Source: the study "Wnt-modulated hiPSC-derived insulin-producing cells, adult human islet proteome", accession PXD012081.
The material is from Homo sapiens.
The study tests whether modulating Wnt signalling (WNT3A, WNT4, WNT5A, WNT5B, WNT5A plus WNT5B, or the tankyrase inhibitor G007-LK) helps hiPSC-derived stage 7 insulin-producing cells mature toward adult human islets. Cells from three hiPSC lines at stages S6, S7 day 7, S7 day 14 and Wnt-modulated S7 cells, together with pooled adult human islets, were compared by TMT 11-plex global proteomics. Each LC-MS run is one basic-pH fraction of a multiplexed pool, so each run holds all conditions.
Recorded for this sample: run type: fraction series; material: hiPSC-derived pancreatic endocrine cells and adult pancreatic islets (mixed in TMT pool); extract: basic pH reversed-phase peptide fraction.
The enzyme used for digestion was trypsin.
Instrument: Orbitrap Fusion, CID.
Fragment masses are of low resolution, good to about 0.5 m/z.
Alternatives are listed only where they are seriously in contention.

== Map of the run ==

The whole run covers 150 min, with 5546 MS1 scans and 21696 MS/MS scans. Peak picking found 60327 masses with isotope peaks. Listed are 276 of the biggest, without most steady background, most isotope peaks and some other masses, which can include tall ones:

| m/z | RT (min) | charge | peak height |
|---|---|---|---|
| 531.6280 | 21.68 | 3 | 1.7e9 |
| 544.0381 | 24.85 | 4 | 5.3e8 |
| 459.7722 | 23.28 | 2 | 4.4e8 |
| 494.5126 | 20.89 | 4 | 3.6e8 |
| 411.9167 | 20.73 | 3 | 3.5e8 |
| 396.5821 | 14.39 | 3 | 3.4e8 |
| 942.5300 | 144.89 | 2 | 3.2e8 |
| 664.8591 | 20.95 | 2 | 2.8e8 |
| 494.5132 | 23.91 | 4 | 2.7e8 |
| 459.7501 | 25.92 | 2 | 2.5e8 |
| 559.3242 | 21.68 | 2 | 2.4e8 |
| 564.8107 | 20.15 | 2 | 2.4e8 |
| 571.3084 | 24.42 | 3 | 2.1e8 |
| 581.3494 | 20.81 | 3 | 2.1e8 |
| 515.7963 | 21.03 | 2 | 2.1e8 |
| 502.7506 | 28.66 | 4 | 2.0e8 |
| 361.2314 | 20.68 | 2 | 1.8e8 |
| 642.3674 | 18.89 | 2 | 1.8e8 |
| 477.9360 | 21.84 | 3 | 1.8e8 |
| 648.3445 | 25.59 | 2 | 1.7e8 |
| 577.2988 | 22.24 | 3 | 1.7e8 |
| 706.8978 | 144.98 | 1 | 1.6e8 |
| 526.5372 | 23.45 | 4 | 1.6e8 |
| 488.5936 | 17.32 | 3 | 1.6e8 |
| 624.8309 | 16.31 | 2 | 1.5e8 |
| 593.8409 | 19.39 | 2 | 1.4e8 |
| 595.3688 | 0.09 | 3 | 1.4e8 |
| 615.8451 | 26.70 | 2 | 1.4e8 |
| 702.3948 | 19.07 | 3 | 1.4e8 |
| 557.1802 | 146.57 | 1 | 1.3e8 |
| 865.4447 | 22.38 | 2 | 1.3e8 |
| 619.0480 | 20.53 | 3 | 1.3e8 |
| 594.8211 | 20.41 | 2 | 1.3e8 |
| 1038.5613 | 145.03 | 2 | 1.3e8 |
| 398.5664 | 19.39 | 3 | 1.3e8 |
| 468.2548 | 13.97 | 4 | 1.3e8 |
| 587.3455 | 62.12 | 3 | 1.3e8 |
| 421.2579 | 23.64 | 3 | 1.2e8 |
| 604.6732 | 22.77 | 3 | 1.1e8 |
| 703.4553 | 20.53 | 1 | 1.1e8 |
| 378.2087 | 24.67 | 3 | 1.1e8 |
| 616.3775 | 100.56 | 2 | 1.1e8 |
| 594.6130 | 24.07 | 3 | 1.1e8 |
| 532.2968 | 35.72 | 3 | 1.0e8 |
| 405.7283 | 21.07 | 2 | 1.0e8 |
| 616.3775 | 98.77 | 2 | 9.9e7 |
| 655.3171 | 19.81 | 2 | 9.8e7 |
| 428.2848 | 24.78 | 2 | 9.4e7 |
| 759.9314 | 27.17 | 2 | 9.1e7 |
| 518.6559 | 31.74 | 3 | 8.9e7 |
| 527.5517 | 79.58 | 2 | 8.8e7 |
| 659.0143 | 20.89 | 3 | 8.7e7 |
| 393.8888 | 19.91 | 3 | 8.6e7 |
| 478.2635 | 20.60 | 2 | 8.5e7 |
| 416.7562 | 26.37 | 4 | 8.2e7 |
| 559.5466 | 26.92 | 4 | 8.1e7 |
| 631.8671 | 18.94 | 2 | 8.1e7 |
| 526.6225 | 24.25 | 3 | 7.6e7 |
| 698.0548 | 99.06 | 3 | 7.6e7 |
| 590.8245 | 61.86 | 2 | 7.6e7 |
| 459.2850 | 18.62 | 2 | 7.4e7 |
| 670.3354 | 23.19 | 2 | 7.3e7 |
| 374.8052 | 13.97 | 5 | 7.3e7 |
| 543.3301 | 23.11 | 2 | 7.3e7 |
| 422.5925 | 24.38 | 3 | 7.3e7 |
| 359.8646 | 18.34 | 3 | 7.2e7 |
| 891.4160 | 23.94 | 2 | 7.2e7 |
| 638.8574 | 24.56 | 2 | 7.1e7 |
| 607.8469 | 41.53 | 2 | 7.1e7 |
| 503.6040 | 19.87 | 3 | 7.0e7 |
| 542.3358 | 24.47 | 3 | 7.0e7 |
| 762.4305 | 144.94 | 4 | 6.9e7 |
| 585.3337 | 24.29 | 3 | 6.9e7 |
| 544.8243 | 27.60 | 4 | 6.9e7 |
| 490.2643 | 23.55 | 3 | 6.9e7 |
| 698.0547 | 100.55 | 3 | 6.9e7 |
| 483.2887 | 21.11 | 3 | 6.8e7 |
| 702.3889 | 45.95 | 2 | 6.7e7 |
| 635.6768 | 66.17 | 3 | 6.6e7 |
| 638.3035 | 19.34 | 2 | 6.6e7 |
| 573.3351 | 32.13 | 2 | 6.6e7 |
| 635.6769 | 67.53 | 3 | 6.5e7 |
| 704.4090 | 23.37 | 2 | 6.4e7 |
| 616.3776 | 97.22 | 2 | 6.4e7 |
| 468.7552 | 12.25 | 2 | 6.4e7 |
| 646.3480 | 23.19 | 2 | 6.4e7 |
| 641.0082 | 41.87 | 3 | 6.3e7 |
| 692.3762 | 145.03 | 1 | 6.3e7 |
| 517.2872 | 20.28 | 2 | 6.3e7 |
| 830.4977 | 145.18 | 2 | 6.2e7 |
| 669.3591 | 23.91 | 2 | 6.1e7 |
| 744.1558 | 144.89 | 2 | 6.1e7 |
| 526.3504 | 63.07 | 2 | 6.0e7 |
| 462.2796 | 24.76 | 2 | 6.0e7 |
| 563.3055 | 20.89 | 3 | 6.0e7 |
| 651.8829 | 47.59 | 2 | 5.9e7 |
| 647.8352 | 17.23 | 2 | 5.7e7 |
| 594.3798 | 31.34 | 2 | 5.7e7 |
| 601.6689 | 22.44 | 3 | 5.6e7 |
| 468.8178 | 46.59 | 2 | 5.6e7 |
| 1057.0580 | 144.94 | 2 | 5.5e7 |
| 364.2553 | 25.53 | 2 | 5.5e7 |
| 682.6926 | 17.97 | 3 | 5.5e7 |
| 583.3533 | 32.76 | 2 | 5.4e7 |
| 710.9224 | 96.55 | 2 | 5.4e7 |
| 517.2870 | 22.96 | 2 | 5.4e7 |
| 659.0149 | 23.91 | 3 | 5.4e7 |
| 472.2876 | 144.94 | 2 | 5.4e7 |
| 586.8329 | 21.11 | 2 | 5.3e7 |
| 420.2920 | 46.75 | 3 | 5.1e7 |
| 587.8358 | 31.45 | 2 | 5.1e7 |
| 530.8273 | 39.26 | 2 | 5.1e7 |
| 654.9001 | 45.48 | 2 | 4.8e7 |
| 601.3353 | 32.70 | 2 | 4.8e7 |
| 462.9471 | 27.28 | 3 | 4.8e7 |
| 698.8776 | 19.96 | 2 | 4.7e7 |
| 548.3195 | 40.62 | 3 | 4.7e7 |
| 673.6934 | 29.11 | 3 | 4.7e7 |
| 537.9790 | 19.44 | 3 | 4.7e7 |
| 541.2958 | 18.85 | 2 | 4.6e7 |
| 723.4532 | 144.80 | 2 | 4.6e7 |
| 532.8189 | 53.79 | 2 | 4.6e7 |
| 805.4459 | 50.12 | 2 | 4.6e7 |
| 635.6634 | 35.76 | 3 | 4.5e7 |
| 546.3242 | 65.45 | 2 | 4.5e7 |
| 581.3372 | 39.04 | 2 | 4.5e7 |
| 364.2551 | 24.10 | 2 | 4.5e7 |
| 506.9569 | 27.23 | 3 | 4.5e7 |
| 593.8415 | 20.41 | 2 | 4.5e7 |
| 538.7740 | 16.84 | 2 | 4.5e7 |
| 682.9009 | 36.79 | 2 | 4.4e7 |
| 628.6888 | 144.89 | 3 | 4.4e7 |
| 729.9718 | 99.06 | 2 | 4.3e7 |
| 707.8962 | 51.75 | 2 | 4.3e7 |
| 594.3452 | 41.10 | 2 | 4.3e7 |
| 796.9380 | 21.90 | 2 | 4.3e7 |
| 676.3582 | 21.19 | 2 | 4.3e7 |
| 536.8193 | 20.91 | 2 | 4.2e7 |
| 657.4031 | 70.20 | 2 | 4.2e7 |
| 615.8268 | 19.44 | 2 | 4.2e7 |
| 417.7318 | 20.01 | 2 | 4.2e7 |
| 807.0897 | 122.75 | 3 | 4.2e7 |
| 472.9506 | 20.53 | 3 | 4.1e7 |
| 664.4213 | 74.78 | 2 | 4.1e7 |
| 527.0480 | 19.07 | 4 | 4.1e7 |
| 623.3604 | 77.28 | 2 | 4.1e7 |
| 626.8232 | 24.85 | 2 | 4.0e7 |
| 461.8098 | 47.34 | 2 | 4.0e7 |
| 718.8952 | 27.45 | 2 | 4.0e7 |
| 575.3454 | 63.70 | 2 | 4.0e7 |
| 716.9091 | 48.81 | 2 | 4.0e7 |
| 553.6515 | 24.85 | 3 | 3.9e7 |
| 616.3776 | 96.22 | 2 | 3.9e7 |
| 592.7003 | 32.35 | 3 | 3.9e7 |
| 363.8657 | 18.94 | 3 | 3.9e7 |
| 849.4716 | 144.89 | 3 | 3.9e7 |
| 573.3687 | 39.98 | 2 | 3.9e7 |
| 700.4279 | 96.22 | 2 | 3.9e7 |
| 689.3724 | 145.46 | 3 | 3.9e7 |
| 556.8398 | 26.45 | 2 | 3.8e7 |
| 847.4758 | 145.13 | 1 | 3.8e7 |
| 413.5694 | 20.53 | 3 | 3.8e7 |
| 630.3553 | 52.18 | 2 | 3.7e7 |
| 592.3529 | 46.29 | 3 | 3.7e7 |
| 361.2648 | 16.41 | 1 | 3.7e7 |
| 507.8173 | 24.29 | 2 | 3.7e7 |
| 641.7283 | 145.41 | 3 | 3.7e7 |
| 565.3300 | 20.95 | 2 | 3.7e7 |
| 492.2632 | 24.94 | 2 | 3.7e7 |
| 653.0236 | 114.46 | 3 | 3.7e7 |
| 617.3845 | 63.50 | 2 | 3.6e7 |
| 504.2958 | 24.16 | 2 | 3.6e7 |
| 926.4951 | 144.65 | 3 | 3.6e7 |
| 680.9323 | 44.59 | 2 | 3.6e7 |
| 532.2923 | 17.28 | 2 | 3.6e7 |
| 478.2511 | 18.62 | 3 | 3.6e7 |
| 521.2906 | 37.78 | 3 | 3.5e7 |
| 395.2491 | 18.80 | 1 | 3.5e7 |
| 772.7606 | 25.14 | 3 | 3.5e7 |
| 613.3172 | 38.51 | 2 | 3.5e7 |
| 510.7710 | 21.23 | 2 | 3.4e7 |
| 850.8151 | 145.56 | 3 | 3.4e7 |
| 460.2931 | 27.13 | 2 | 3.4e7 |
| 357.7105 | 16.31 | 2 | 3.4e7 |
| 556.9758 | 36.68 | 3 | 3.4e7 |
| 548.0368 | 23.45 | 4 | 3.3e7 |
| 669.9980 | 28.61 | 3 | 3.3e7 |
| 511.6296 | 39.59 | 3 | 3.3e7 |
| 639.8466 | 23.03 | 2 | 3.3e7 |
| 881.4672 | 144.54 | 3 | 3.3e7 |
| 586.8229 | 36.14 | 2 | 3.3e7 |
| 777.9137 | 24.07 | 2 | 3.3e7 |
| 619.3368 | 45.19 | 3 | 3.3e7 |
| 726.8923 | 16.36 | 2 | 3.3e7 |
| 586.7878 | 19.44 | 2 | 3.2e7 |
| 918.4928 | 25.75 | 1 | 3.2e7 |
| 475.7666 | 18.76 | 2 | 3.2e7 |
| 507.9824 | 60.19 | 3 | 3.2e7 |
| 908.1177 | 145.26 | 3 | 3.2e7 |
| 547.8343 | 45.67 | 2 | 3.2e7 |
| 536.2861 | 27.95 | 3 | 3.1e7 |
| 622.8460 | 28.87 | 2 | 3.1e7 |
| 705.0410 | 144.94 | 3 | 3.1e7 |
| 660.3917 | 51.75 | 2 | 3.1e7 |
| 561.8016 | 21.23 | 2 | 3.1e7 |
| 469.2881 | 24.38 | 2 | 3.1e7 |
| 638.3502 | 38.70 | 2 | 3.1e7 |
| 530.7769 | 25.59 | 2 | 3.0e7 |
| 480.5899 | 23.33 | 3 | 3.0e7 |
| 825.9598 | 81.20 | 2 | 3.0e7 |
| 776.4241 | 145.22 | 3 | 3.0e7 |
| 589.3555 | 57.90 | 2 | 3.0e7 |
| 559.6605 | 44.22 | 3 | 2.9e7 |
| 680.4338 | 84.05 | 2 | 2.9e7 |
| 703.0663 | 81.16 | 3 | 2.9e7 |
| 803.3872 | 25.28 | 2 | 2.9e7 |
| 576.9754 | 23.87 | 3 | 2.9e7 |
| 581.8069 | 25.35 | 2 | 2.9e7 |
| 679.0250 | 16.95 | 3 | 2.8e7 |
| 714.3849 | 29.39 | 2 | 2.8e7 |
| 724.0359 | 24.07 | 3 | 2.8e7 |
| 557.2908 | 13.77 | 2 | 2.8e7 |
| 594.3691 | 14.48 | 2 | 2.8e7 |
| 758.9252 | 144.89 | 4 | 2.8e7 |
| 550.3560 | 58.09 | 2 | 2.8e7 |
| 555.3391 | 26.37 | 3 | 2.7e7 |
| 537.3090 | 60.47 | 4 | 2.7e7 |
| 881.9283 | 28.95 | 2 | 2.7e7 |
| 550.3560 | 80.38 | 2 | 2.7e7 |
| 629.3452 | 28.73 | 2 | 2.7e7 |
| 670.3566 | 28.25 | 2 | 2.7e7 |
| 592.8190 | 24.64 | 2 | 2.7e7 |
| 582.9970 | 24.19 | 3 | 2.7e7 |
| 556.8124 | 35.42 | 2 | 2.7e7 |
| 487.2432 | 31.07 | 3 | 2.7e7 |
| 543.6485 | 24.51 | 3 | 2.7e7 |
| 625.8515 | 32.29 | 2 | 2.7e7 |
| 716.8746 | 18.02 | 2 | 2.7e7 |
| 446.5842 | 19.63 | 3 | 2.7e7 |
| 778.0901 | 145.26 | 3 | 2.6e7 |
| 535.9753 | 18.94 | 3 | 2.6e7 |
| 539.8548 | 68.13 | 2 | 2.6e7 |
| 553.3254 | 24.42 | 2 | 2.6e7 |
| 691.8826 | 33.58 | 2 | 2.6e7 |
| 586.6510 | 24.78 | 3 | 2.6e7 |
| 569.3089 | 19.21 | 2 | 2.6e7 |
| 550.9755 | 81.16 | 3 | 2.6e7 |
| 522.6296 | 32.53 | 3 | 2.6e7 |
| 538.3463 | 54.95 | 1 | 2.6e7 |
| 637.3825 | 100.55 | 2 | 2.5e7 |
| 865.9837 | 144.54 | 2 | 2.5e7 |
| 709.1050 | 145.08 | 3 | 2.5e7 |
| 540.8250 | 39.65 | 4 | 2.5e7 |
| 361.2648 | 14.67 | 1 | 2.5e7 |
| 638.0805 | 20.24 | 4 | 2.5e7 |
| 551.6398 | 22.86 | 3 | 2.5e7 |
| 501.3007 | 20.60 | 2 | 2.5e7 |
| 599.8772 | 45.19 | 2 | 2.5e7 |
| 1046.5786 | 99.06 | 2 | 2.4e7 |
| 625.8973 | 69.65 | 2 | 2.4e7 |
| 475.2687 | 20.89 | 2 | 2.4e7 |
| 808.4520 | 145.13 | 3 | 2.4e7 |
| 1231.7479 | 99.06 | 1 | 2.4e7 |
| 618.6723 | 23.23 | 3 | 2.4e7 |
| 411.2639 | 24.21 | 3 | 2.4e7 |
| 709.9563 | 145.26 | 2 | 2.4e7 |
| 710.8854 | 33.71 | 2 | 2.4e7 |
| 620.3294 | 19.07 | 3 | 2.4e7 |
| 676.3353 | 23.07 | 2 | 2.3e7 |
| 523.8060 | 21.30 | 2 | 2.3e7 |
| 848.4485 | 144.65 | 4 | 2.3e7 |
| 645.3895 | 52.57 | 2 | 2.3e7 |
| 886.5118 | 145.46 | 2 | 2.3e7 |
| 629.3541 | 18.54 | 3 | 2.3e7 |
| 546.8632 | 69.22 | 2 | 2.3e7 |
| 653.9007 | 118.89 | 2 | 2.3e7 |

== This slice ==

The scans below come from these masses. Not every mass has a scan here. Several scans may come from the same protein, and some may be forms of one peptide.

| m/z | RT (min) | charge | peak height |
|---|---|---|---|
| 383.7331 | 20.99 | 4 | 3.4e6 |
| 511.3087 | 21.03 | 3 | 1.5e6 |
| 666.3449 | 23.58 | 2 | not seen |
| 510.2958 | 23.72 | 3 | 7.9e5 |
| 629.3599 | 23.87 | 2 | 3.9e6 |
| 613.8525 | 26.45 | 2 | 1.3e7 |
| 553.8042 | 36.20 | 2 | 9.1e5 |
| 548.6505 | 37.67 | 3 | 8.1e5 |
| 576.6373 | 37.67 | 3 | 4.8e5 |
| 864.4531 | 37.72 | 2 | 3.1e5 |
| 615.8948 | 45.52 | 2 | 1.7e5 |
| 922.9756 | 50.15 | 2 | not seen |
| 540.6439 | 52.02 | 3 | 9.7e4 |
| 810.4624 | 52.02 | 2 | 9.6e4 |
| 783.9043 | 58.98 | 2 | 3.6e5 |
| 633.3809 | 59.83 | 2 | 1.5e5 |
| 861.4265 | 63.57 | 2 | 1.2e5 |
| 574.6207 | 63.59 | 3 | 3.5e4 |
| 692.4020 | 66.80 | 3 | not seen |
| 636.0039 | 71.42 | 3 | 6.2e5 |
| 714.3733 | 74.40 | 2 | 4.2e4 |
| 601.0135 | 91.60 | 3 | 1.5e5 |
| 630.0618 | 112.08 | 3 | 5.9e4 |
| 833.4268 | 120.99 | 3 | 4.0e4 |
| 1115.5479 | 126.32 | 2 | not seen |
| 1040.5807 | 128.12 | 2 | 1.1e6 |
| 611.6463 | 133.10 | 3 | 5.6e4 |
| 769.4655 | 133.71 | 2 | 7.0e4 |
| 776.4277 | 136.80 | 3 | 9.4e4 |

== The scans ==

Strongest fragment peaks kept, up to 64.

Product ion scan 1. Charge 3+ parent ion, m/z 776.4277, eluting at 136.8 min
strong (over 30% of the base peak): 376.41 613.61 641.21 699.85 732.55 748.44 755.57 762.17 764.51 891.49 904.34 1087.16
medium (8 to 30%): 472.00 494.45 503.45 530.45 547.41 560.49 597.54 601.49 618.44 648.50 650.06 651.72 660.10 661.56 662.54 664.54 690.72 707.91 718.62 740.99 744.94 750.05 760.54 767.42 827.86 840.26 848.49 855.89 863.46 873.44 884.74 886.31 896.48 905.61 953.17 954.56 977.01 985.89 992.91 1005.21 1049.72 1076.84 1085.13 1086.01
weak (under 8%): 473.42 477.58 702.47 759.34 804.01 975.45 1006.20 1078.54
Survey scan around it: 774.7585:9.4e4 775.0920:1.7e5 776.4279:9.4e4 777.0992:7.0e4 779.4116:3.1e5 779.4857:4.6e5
Identified fragments: nothing assigned
ID: no reliable match

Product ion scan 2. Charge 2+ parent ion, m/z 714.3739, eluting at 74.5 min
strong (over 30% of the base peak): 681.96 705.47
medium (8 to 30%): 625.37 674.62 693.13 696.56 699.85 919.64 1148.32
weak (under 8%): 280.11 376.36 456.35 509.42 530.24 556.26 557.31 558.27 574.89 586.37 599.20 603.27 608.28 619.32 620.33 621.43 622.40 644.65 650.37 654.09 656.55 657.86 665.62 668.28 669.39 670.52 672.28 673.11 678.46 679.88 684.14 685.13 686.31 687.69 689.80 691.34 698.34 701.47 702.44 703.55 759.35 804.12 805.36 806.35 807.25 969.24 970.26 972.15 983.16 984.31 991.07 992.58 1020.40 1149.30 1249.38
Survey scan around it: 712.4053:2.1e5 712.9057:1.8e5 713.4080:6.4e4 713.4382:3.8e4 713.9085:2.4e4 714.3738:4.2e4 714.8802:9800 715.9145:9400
Identified fragments: 280.11 y2; 456.35 b2; 608.28 y6; 619.32 b3; 705.47 precursor-H2O++; 919.64 b7; 972.15 y10; 1020.40 b8; 1148.32 b10; 1149.30 b10 13C; 1249.38 b11
ID: (tmt)-IIYGGSVTGATC(cam)
Match probability: 99%
Source protein: Triosephosphate isomerase (TPI1, P60174)

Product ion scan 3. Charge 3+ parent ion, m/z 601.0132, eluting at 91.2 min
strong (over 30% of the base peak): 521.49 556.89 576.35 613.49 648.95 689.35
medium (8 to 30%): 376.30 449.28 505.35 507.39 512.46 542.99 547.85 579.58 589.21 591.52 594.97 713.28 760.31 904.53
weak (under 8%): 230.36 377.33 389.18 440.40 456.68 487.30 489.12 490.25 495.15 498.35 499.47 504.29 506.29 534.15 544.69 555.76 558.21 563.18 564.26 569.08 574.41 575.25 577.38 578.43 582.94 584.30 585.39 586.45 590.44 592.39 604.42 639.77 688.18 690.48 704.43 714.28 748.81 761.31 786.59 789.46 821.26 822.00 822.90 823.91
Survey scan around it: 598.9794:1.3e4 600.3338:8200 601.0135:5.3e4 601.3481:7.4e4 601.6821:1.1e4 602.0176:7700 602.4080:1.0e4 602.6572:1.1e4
Identified fragments: 376.30 y1; 449.28 y6++; 505.35 y2; 506.29 y2 13C; 512.46 b7-H2O++; 521.49 b7++; 547.85 b8-H2O++; 556.89 b8++; 576.35 y3; 577.38 y3 13C; 591.52 b3; 592.39 b3 13C; 594.97 precursor-H2O+++; 613.49 b9++; 648.95 b10++; 689.35 y4; 690.48 y4 13C; 713.28 b11++ or y11++; 789.46 b5; 904.53 b6
ID: (tmt)-FTLPTDHALAEK(tmt)
Match probability: 99%
Source protein: Metalloreductase STEAP3 (STEAP3, Q658P3)

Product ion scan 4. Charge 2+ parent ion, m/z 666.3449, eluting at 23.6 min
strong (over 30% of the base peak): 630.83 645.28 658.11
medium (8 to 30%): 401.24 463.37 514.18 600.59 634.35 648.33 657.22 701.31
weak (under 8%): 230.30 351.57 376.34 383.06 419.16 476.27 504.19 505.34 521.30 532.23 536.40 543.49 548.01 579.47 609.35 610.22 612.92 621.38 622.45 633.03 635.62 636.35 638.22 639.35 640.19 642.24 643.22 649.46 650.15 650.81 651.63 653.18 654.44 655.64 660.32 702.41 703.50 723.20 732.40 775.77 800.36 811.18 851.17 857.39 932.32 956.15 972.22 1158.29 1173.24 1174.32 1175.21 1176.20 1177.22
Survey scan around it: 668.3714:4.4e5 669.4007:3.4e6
Identified fragments: 463.37 y2; 514.18 b4-H2O; 532.23 b4; 657.22 precursor-H2O++; 800.36 y5
ID: (ac)-M(ox)SVRYSSSK(tmt)
Match probability: 25%
Source protein: Keratin, type I cytoskeletal 10 (KRT10, P13645) (or a close relative), a common contaminant, if the peptide is right

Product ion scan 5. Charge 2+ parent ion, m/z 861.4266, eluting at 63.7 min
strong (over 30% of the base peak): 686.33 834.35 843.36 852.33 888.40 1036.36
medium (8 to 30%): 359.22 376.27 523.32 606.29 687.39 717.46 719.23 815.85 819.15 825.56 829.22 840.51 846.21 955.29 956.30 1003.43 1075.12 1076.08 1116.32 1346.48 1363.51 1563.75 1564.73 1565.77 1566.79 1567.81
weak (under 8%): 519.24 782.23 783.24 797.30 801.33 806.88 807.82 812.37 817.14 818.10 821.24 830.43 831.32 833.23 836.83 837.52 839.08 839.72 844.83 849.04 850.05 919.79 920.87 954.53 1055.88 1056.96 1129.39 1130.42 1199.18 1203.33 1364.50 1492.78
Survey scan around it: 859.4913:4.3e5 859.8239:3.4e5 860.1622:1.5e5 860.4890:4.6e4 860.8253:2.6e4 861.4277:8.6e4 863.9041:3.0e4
Identified fragments: 359.22 b1 or y1-NH3; 376.27 y1; 519.24 b2; 523.32 y2; 606.29 b3; 686.33 y3; 687.39 y3 13C; 719.23 b4; 801.33 y4; 834.35 b5; 852.33 precursor-H2O++; 888.40 y5; 1003.43 y6; 1036.36 b7; 1346.48 b9; 1363.51 y9; 1364.50 y9 13C
ID: (tmt)-EC(cam)SLDSDYFK(tmt)
Match probability: 99%
Source protein: Ubiquitin conjugation factor E4 B (UBE4B, O95155)

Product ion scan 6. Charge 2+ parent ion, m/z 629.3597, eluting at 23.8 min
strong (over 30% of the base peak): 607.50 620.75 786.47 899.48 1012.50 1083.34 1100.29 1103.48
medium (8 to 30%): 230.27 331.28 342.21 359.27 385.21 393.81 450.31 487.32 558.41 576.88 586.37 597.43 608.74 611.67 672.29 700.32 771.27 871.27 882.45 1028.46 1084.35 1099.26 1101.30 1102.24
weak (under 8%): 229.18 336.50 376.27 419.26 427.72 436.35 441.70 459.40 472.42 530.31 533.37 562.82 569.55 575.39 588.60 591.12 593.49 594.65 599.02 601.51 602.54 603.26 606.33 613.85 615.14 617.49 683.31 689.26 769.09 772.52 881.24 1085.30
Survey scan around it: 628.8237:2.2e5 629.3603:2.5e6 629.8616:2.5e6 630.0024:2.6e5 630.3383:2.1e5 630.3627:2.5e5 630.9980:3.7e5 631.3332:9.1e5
Identified fragments: 229.18 y2-NH3; 331.28 a1; 342.21 y3-NH3; 359.27 y3 or b1; 450.31 y8++; 459.40 a2; 472.42 y4; 487.32 b2; 530.31 a3; 558.41 b3; 586.37 y5; 620.75 precursor-H2O++; 672.29 b4; 683.31 y6-NH3; 700.32 y6; 771.27 y7; 786.47 b5; 882.45 b6-NH3 or y8-NH3; 899.48 y8; 1012.50 b7; 1083.34 b8; 1084.35 b8 13C
ID: (tmt)-EQANNILAR
Match probability: 99%
Source protein: Coagulation factor X (F10, P00742)

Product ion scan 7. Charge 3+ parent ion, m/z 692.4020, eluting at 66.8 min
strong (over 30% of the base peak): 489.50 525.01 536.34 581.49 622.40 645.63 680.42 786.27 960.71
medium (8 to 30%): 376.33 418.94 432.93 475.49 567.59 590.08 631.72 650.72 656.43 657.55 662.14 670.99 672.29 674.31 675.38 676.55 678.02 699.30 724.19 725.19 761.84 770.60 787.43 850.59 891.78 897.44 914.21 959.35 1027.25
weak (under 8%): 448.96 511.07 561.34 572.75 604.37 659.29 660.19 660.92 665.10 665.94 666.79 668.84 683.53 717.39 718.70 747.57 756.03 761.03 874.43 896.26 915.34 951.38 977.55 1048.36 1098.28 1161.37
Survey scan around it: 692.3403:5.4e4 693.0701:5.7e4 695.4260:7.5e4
Identified fragments: 376.33 y1; 432.93 b3++; 489.50 b4++; 525.01 b5++; 536.34 y2; 581.49 b6++; 645.63 b7++; 683.53 b2-H2O; 699.30 y3; 770.60 b9++; 786.27 y4; 787.43 y4 13C; 850.59 b10++; 914.21 y5; 915.34 y5 13C; 977.55 b4
ID: (tmt)-K(tmt)NYLALQSYC(cam)K(tmt)
Match probability: 99%
Source protein: PHD finger protein 14 (PHF14, O94880)

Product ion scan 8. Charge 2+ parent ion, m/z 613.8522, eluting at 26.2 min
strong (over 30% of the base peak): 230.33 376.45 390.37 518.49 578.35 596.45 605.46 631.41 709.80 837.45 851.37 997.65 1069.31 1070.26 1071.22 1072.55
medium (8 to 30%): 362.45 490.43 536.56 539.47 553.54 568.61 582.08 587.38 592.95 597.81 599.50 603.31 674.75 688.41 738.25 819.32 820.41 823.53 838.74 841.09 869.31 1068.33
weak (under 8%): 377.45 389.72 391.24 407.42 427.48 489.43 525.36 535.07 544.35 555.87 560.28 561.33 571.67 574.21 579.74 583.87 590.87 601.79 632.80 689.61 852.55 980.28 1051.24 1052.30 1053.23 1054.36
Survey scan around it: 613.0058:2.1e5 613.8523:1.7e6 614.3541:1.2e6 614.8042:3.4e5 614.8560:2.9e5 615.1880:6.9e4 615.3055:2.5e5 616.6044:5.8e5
Identified fragments: nothing assigned
ID: unidentified

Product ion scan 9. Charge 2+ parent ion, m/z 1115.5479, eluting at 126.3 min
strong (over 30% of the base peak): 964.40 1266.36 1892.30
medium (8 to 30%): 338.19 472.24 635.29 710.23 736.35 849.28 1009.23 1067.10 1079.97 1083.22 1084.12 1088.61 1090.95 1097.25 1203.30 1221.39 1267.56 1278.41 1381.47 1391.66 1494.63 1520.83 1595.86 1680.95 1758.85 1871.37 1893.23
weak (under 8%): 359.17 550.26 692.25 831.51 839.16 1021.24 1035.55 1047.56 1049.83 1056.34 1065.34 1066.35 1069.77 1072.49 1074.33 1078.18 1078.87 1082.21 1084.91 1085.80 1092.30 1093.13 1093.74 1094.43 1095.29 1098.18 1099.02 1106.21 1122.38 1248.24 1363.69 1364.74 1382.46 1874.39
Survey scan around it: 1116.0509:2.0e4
Identified fragments: 338.19 y2; 359.17 b1; 472.24 b2; 550.26 y4; 635.29 b3; 692.25 y5-H2O; 710.23 y5; 736.35 b4; 831.51 b5-H2O; 839.16 y6; 849.28 b5; 964.40 b6; 1009.23 y8; 1094.43 a8; 1122.38 b8; 1221.39 b9; 1266.36 y11; 1278.41 b10; 1381.47 y12; 1382.46 y12 13C; 1391.66 b11; 1494.63 y13; 1520.83 b12; 1595.86 y14; 1680.95 b13; 1758.85 y15
ID: (tmt)-ELYTLDGTVGIEC(cam)PDYR
Match probability: 99%
Source protein: FAST kinase domain-containing protein 5, mitochondrial (FASTKD5, Q7L8L6)

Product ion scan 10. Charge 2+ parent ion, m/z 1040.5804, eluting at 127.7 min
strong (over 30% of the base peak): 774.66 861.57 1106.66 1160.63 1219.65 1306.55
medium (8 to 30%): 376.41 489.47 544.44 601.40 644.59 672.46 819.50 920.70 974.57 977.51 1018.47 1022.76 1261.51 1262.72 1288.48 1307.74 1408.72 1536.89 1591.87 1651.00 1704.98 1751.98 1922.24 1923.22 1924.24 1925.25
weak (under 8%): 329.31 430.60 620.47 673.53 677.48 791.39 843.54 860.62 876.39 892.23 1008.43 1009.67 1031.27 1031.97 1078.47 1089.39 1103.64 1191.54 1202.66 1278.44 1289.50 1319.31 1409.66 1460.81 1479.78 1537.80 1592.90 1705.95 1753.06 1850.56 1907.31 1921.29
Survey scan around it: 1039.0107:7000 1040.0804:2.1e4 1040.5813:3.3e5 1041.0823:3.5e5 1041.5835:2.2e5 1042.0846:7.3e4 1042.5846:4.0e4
Identified fragments: 329.31 b1; 376.41 y1; 489.47 y2; 544.44 b3; 601.40 b4; 620.47 y3; 644.59 a5; 672.46 b5; 673.53 b5 13C; 677.48 y4; 774.66 y5; 791.39 a6; 819.50 b6; 843.54 y6-H2O; 861.57 y6; 920.70 b7; 974.57 y7; 977.51 b8; 1103.64 y8; 1106.66 b9; 1160.63 y9; 1202.66 b10-NH3; 1219.65 b10; 1306.55 b11; 1307.74 b11 13C; 1408.72 y11; 1409.66 y11 13C; 1460.81 b13; 1479.78 y12; 1536.89 y13; 1537.80 y13 13C; 1591.87 b14; 1592.90 b14 13C; 1651.00 y14; 1704.98 b15; 1705.95 b15 13C; 1751.98 y15; 1753.06 y15 13C
ID: (tmt)-VTNGAFTGEISPGMIK(tmt)
Match probability: 99%
Source protein: Triosephosphate isomerase (TPI1, P60174)

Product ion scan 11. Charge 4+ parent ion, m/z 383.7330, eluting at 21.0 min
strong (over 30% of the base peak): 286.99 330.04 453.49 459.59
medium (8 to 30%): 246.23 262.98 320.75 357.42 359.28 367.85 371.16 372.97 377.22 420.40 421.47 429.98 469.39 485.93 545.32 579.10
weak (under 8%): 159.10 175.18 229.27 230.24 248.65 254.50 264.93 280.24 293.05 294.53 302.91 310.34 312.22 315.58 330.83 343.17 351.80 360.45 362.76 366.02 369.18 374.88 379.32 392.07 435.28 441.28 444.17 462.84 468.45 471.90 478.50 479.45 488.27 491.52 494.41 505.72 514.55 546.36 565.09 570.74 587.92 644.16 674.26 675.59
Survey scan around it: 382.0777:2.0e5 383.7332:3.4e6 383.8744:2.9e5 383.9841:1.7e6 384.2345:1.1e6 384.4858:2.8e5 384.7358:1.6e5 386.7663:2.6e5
Identified fragments: 159.10 W immonium; 175.18 y1; 246.23 y2; 330.04 b4+++; 359.28 y3; 360.45 y3 13C; 429.98 b3++ or b6+++; 453.49 b7+++; 545.32 y4; 546.36 y4 13C
ID: (tmt)-K(tmt)RDEWLAR
Match probability: 95%
Source protein: DNA (cytosine-5)-methyltransferase 3A (DNMT3A, Q9Y6K1)

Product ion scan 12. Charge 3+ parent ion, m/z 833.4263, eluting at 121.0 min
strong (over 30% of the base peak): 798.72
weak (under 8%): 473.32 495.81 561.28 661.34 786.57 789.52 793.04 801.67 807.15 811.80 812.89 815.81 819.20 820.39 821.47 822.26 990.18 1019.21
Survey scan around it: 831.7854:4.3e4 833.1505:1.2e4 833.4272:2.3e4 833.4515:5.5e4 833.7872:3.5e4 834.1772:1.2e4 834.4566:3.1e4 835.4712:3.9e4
Identified fragments: nothing assigned
ID: (tmt)-LLTPGDYMVTASAEGYHSVTR picked at isotope +1
Match probability: 60%
Source protein: Probable carboxypeptidase X1 (CPXM1, Q96SM3), if the peptide is right

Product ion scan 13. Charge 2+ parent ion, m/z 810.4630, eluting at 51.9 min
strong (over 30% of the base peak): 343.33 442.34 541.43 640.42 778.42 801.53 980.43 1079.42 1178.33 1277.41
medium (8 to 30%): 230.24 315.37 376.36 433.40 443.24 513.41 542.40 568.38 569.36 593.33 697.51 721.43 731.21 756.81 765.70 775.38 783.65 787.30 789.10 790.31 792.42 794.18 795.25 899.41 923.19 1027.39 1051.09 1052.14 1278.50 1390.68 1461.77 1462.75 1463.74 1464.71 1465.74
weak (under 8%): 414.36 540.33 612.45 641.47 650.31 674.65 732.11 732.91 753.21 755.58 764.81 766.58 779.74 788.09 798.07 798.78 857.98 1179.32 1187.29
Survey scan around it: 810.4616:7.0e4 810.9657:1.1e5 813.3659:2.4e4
Identified fragments: 315.37 a1; 343.33 b1; 376.36 y1; 414.36 a2; 433.40 y2; 442.34 b2; 443.24 b2 13C; 513.41 a3; 540.33 y8++; 541.43 b3; 542.40 b3 13C; 593.33 y3; 612.45 a4; 640.42 b4; 641.47 b4 13C; 697.51 b5; 721.43 y4; 801.53 precursor-H2O++; 899.41 b7; 923.19 y6; 980.43 y7; 1027.39 b8; 1079.42 y8; 1178.33 y9; 1179.32 y9 13C; 1277.41 y10; 1278.50 y10 13C
ID: (tmt)-IVVVGDSQC(cam)GK(tmt)
Match probability: 99%
Source protein: Rho-related GTP-binding protein RhoE (RND3, P61587)

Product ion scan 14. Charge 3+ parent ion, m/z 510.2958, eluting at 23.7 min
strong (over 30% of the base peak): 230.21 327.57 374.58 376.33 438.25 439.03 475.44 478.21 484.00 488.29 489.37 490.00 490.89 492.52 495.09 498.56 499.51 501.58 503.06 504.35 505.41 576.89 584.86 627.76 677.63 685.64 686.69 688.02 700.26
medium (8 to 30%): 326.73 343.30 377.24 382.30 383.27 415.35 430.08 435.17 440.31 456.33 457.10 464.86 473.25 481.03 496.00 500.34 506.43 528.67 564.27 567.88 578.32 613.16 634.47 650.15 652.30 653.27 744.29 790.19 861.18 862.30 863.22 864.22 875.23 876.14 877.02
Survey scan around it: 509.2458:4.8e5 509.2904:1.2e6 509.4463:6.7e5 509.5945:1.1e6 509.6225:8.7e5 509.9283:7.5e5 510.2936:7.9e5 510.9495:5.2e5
Identified fragments: nothing assigned
ID: unassigned

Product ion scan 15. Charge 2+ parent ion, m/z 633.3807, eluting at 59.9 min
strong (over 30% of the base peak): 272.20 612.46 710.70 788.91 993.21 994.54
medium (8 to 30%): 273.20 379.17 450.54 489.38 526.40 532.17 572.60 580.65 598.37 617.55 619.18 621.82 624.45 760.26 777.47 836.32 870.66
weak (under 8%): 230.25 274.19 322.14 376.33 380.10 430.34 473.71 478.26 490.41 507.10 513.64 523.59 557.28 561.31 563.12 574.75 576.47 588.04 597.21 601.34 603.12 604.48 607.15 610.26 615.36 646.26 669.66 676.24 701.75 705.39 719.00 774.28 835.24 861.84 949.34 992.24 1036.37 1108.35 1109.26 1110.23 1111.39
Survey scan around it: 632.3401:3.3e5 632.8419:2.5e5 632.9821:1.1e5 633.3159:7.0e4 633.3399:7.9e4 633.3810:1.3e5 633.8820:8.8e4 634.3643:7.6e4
Identified fragments: 376.33 y1; 430.34 b2; 489.38 y2; 490.41 y2 13C; 561.31 b3; 604.48 y3; 624.45 precursor-H2O++; 705.39 y4; 777.47 b5; 836.32 y5
ID: (tmt)-SIMTDIK(tmt)
Match probability: 90%
Source protein: Cytoplasmic dynein 2 heavy chain 1 (DYNC2H1, Q8NCM8)

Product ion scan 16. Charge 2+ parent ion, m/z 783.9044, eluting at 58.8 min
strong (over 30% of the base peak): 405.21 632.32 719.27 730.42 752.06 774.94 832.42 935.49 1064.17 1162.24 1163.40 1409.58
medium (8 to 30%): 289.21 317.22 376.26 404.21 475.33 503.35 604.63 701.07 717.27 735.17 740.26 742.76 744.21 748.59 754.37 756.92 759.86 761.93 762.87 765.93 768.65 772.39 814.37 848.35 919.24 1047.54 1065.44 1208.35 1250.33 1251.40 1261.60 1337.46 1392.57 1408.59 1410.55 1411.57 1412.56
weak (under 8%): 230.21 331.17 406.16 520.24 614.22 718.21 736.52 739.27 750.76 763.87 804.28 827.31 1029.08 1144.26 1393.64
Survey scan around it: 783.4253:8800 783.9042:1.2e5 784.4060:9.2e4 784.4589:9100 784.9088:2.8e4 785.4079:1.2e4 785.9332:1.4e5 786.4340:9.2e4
Identified fragments: 289.21 a1; 317.22 b1; 376.26 a2; 404.21 b2; 405.21 y3; 406.16 y3 13C; 475.33 a3; 503.35 b3; 520.24 y4; 614.22 b4-H2O; 632.32 b4; 717.27 y6-H2O; 719.27 b5; 735.17 y6; 774.94 precursor-H2O++; 804.28 a6; 814.37 b6-H2O; 832.42 b6; 848.35 y7; 919.24 b7; 935.49 y8; 1047.54 b8; 1064.17 y9; 1162.24 b9; 1250.33 y11; 1251.40 y11 13C; 1261.60 b10; 1392.57 b11; 1393.64 b11 13C
ID: (tmt)-SSVESLSQDVMR
Match probability: 99%
Source protein: Vacuolar protein sorting-associated protein 52 homolog (VPS52, Q8N1B4)

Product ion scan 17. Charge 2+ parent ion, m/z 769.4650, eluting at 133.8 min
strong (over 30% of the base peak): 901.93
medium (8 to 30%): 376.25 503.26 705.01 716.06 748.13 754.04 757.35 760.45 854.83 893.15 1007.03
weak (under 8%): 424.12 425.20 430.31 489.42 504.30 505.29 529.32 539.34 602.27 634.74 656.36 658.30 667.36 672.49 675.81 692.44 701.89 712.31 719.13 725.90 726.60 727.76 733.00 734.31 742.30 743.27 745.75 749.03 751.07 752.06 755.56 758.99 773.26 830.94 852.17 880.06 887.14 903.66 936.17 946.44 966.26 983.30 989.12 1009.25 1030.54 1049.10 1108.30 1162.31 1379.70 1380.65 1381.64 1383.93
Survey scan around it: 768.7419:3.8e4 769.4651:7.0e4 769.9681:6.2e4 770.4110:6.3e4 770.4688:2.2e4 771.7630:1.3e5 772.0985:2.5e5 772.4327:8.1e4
Identified fragments: 376.25 y1; 602.27 y3; 658.30 b4; 748.13 y4-NH3; 749.03 y4-NH3 13C; 760.45 precursor-H2O++; 773.26 b5; 936.17 b6; 1009.25 y6; 1108.30 y7; 1162.31 b8
ID: (tmt)-SIVEDYLLK(tmt)
Match probability: 90%
Source protein: Pleckstrin homology domain-containing family G member 3 (PLEKHG3, A1L390)

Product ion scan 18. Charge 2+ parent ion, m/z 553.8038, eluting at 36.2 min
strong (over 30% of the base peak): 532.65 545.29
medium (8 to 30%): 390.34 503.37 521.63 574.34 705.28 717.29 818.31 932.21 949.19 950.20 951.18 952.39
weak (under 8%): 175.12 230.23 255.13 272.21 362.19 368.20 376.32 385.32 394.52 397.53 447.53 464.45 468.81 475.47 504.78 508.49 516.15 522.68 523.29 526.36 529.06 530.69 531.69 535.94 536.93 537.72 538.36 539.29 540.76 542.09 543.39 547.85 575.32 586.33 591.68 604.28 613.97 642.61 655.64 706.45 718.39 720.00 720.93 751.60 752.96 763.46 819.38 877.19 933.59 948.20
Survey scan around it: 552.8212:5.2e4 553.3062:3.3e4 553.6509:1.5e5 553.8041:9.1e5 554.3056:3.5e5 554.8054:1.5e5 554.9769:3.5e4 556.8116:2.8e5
Identified fragments: 175.12 y1; 362.19 a1; 390.34 b1; 503.37 b2; 516.15 y4-NH3; 574.34 b3; 575.32 b3 13C; 604.28 y5; 705.28 b4; 706.45 b4 13C; 717.29 y6; 718.39 y6 13C; 818.31 b5; 819.38 b5 13C; 932.21 b6
ID: (tmt)-C(cam)LAMINR
Match probability: 99%
Source protein: Elongator complex protein 2 (ELP2, Q6IA86)

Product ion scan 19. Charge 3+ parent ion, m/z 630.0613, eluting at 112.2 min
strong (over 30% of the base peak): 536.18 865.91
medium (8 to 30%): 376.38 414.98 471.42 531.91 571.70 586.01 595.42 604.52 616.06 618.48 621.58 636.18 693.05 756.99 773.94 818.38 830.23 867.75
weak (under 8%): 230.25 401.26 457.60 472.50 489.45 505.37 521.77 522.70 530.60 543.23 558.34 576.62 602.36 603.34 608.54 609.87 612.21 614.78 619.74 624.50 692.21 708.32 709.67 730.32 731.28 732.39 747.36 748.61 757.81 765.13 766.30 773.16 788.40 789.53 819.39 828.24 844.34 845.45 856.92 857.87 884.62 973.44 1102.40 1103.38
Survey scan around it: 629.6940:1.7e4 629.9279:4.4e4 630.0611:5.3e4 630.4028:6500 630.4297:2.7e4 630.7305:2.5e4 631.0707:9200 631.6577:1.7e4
Identified fragments: 376.38 y1; 414.98 b3++; 471.42 b2; 472.50 b2 13C; 505.37 y2; 536.18 b5++; 571.70 b6++; 618.48 y3; 636.18 b7++; 709.67 y8++; 756.99 b9++; 773.94 y9++
ID: (tmt)-IQK(tmt)LEAELEK(tmt)
Match probability: 99%
Source protein: Unconventional myosin-Vc (MYO5C, Q9NQX4)

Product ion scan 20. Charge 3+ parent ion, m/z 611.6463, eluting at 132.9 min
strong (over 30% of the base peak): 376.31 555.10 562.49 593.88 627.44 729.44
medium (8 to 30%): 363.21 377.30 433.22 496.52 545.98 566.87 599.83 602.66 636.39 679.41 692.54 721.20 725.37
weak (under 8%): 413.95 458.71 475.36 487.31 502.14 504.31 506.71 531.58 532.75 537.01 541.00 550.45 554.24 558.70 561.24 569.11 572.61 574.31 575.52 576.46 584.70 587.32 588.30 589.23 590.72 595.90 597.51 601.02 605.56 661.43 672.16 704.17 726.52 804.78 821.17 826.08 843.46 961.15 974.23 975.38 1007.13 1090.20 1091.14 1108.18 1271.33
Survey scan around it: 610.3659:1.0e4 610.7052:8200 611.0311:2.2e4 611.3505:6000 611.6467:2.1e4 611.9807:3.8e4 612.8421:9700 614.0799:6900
Identified fragments: 363.21 y3++; 376.31 y1; 377.30 y1 13C; 475.36 a2; 504.31 b6++; 545.98 b7-H2O++; 555.10 b7++; 562.49 y2; 574.31 b3; 627.44 b8-H2O++; 636.39 b8++; 661.43 b4; 725.37 y3; 726.52 y3 13C; 729.44 b9++
ID: (tmt)-LC(cam)ASC(cam)WTYWK(tmt)
Match probability: 99%
Source protein: Metastasis-associated protein MTA1 (MTA1, Q13330)

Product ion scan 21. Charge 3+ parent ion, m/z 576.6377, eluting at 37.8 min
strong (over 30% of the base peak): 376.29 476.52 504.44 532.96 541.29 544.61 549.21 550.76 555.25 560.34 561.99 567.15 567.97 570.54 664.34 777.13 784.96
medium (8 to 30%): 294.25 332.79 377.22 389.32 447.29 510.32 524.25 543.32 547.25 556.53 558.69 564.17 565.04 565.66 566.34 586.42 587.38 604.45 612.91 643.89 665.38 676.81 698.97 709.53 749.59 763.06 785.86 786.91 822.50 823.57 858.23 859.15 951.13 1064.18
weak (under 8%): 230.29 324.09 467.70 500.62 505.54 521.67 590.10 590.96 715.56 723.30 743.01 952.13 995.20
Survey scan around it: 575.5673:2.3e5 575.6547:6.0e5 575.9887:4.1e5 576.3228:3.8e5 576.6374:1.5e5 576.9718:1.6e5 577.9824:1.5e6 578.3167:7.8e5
Identified fragments: 332.79 y3++; 376.29 y1; 377.22 y1 13C; 389.32 y4++; 476.52 b6++; 504.44 y2; 505.54 y2 13C; 510.32 y6++; 532.96 b7++; 549.21 b3; 570.54 precursor-H2O+++; 590.10 y7++; 612.91 b8++; 664.34 y3; 665.38 y3 13C; 676.81 b9++; 777.13 y4
ID: (tmt)-VGYC(cam)NQLC(cam)QK(tmt)
Match probability: 99%
Source protein: Ubiquitin carboxyl-terminal hydrolase 19 (USP19, O94966)

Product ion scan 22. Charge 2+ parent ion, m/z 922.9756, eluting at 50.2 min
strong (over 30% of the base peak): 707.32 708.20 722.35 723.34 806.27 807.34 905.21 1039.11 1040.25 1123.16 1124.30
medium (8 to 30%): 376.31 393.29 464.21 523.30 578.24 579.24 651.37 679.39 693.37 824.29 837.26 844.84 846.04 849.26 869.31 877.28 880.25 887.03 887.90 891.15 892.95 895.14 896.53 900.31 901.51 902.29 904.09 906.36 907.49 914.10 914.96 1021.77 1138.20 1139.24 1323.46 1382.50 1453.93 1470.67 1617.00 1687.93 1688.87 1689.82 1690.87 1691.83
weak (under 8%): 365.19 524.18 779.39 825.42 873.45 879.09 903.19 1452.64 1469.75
Identified fragments: 365.19 a1; 376.31 y1; 393.29 b1; 464.21 b2; 523.30 y2; 578.24 b3; 651.37 y4; 679.39 a4; 707.32 b4; 708.20 b4 13C; 722.35 y5; 723.34 y5 13C; 806.27 b5; 837.26 y6; 914.10 precursor-H2O++; 1039.11 y8; 1123.16 b8; 1469.75 b12
ID: (tmt)-YANEVN(deam)SDAGAFK(tmt)
Match probability: 90%
Source protein: Signal recognition particle subunit SRP68 (SRP68, Q9UHB9)

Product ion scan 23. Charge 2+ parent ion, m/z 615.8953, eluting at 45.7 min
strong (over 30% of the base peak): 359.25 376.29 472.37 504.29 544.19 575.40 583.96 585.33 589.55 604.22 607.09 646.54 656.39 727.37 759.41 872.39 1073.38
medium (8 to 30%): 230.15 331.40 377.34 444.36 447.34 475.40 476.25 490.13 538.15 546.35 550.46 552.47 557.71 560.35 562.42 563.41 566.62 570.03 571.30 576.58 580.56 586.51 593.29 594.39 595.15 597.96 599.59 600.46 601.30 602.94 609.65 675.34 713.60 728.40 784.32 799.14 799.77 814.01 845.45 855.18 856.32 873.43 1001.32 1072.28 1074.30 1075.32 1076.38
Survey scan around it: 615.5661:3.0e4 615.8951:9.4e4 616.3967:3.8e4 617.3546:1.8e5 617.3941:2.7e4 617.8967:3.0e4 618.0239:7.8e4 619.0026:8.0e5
Identified fragments: 359.25 b1; 376.29 y1; 377.34 y1 13C; 444.36 a2; 447.34 y2; 472.37 b2; 504.29 y3; 575.40 y4; 576.58 y4 13C; 585.33 b3; 586.51 b3 13C; 607.09 precursor-H2O++; 646.54 y5; 656.39 b4; 727.37 b5; 728.40 b5 13C; 759.41 y6; 784.32 b6; 872.39 y7; 873.43 y7 13C
ID: (tmt)-ELLAAGAK(tmt)
Match probability: 99%
Source protein: Probable carboxypeptidase X1 (CPXM1, Q96SM3)

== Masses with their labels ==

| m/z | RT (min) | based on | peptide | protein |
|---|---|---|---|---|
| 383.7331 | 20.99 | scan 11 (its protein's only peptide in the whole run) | (tmt)-K(tmt)RDEWLAR | DNMT3A (rests on one peptide) |
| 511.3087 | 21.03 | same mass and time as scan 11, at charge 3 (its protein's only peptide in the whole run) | (tmt)-K(tmt)RDEWLAR | DNMT3A (rests on one peptide) |
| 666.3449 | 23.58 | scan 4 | (ac)-M(ox)SVRYSSSK(tmt) (only a guess) | KRT10 (or a close relative), a contaminant, if the peptide is right |
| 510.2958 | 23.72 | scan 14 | unknown | - |
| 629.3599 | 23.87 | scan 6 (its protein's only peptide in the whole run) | (tmt)-EQANNILAR | F10 (rests on one peptide) |
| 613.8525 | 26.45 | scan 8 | unknown | - |
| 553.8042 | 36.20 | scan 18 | (tmt)-C(cam)LAMINR | ELP2 |
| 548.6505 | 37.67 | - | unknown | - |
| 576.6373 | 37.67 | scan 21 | (tmt)-VGYC(cam)NQLC(cam)QK(tmt) | USP19 |
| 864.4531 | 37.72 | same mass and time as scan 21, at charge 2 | (tmt)-VGYC(cam)NQLC(cam)QK(tmt) | USP19 |
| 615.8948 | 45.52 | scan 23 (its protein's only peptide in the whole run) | (tmt)-ELLAAGAK(tmt) | CPXM1 (rests on one peptide) |
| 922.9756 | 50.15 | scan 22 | (tmt)-YANEVN(deam)SDAGAFK(tmt) | SRP68 |
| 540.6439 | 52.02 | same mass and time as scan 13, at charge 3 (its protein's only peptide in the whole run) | (tmt)-IVVVGDSQC(cam)GK(tmt) | RND3 (rests on one peptide) |
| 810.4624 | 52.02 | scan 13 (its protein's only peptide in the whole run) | (tmt)-IVVVGDSQC(cam)GK(tmt) | RND3 (rests on one peptide) |
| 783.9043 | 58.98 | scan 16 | (tmt)-SSVESLSQDVMR | VPS52 |
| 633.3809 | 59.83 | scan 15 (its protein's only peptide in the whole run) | (tmt)-SIMTDIK(tmt) | DYNC2H1 (rests on one peptide) |
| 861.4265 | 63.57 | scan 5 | (tmt)-EC(cam)SLDSDYFK(tmt) | UBE4B |
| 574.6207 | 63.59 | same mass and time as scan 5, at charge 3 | (tmt)-EC(cam)SLDSDYFK(tmt) | UBE4B |
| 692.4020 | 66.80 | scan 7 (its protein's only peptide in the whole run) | (tmt)-K(tmt)NYLALQSYC(cam)K(tmt) | PHF14 (rests on one peptide) |
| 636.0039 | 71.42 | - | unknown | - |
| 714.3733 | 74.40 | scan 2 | (tmt)-IIYGGSVTGATC(cam) | TPI1 |
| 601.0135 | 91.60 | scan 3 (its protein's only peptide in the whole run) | (tmt)-FTLPTDHALAEK(tmt) | STEAP3 (rests on one peptide) |
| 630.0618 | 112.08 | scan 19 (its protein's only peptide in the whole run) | (tmt)-IQK(tmt)LEAELEK(tmt) | MYO5C (rests on one peptide) |
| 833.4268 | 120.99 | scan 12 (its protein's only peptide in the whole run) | (tmt)-LLTPGDYMVTASAEGYHSVTR picked at isotope +1 (uncertain) | CPXM1, if the peptide is right (rests on one peptide) |
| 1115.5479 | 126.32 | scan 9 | (tmt)-ELYTLDGTVGIEC(cam)PDYR | FASTKD5 |
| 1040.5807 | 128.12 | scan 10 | (tmt)-VTNGAFTGEISPGMIK(tmt) | TPI1 |
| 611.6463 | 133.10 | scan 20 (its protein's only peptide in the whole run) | (tmt)-LC(cam)ASC(cam)WTYWK(tmt) | MTA1 (rests on one peptide) |
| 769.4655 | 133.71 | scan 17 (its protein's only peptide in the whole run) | (tmt)-SIVEDYLLK(tmt) | PLEKHG3 (rests on one peptide) |
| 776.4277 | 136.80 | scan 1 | unknown | - |

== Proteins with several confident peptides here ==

- Scans 2 and 10: 2 peptides of Triosephosphate isomerase (TPI1, P60174). These scans cover residues 70-85 and 207-218 of its 249 residues.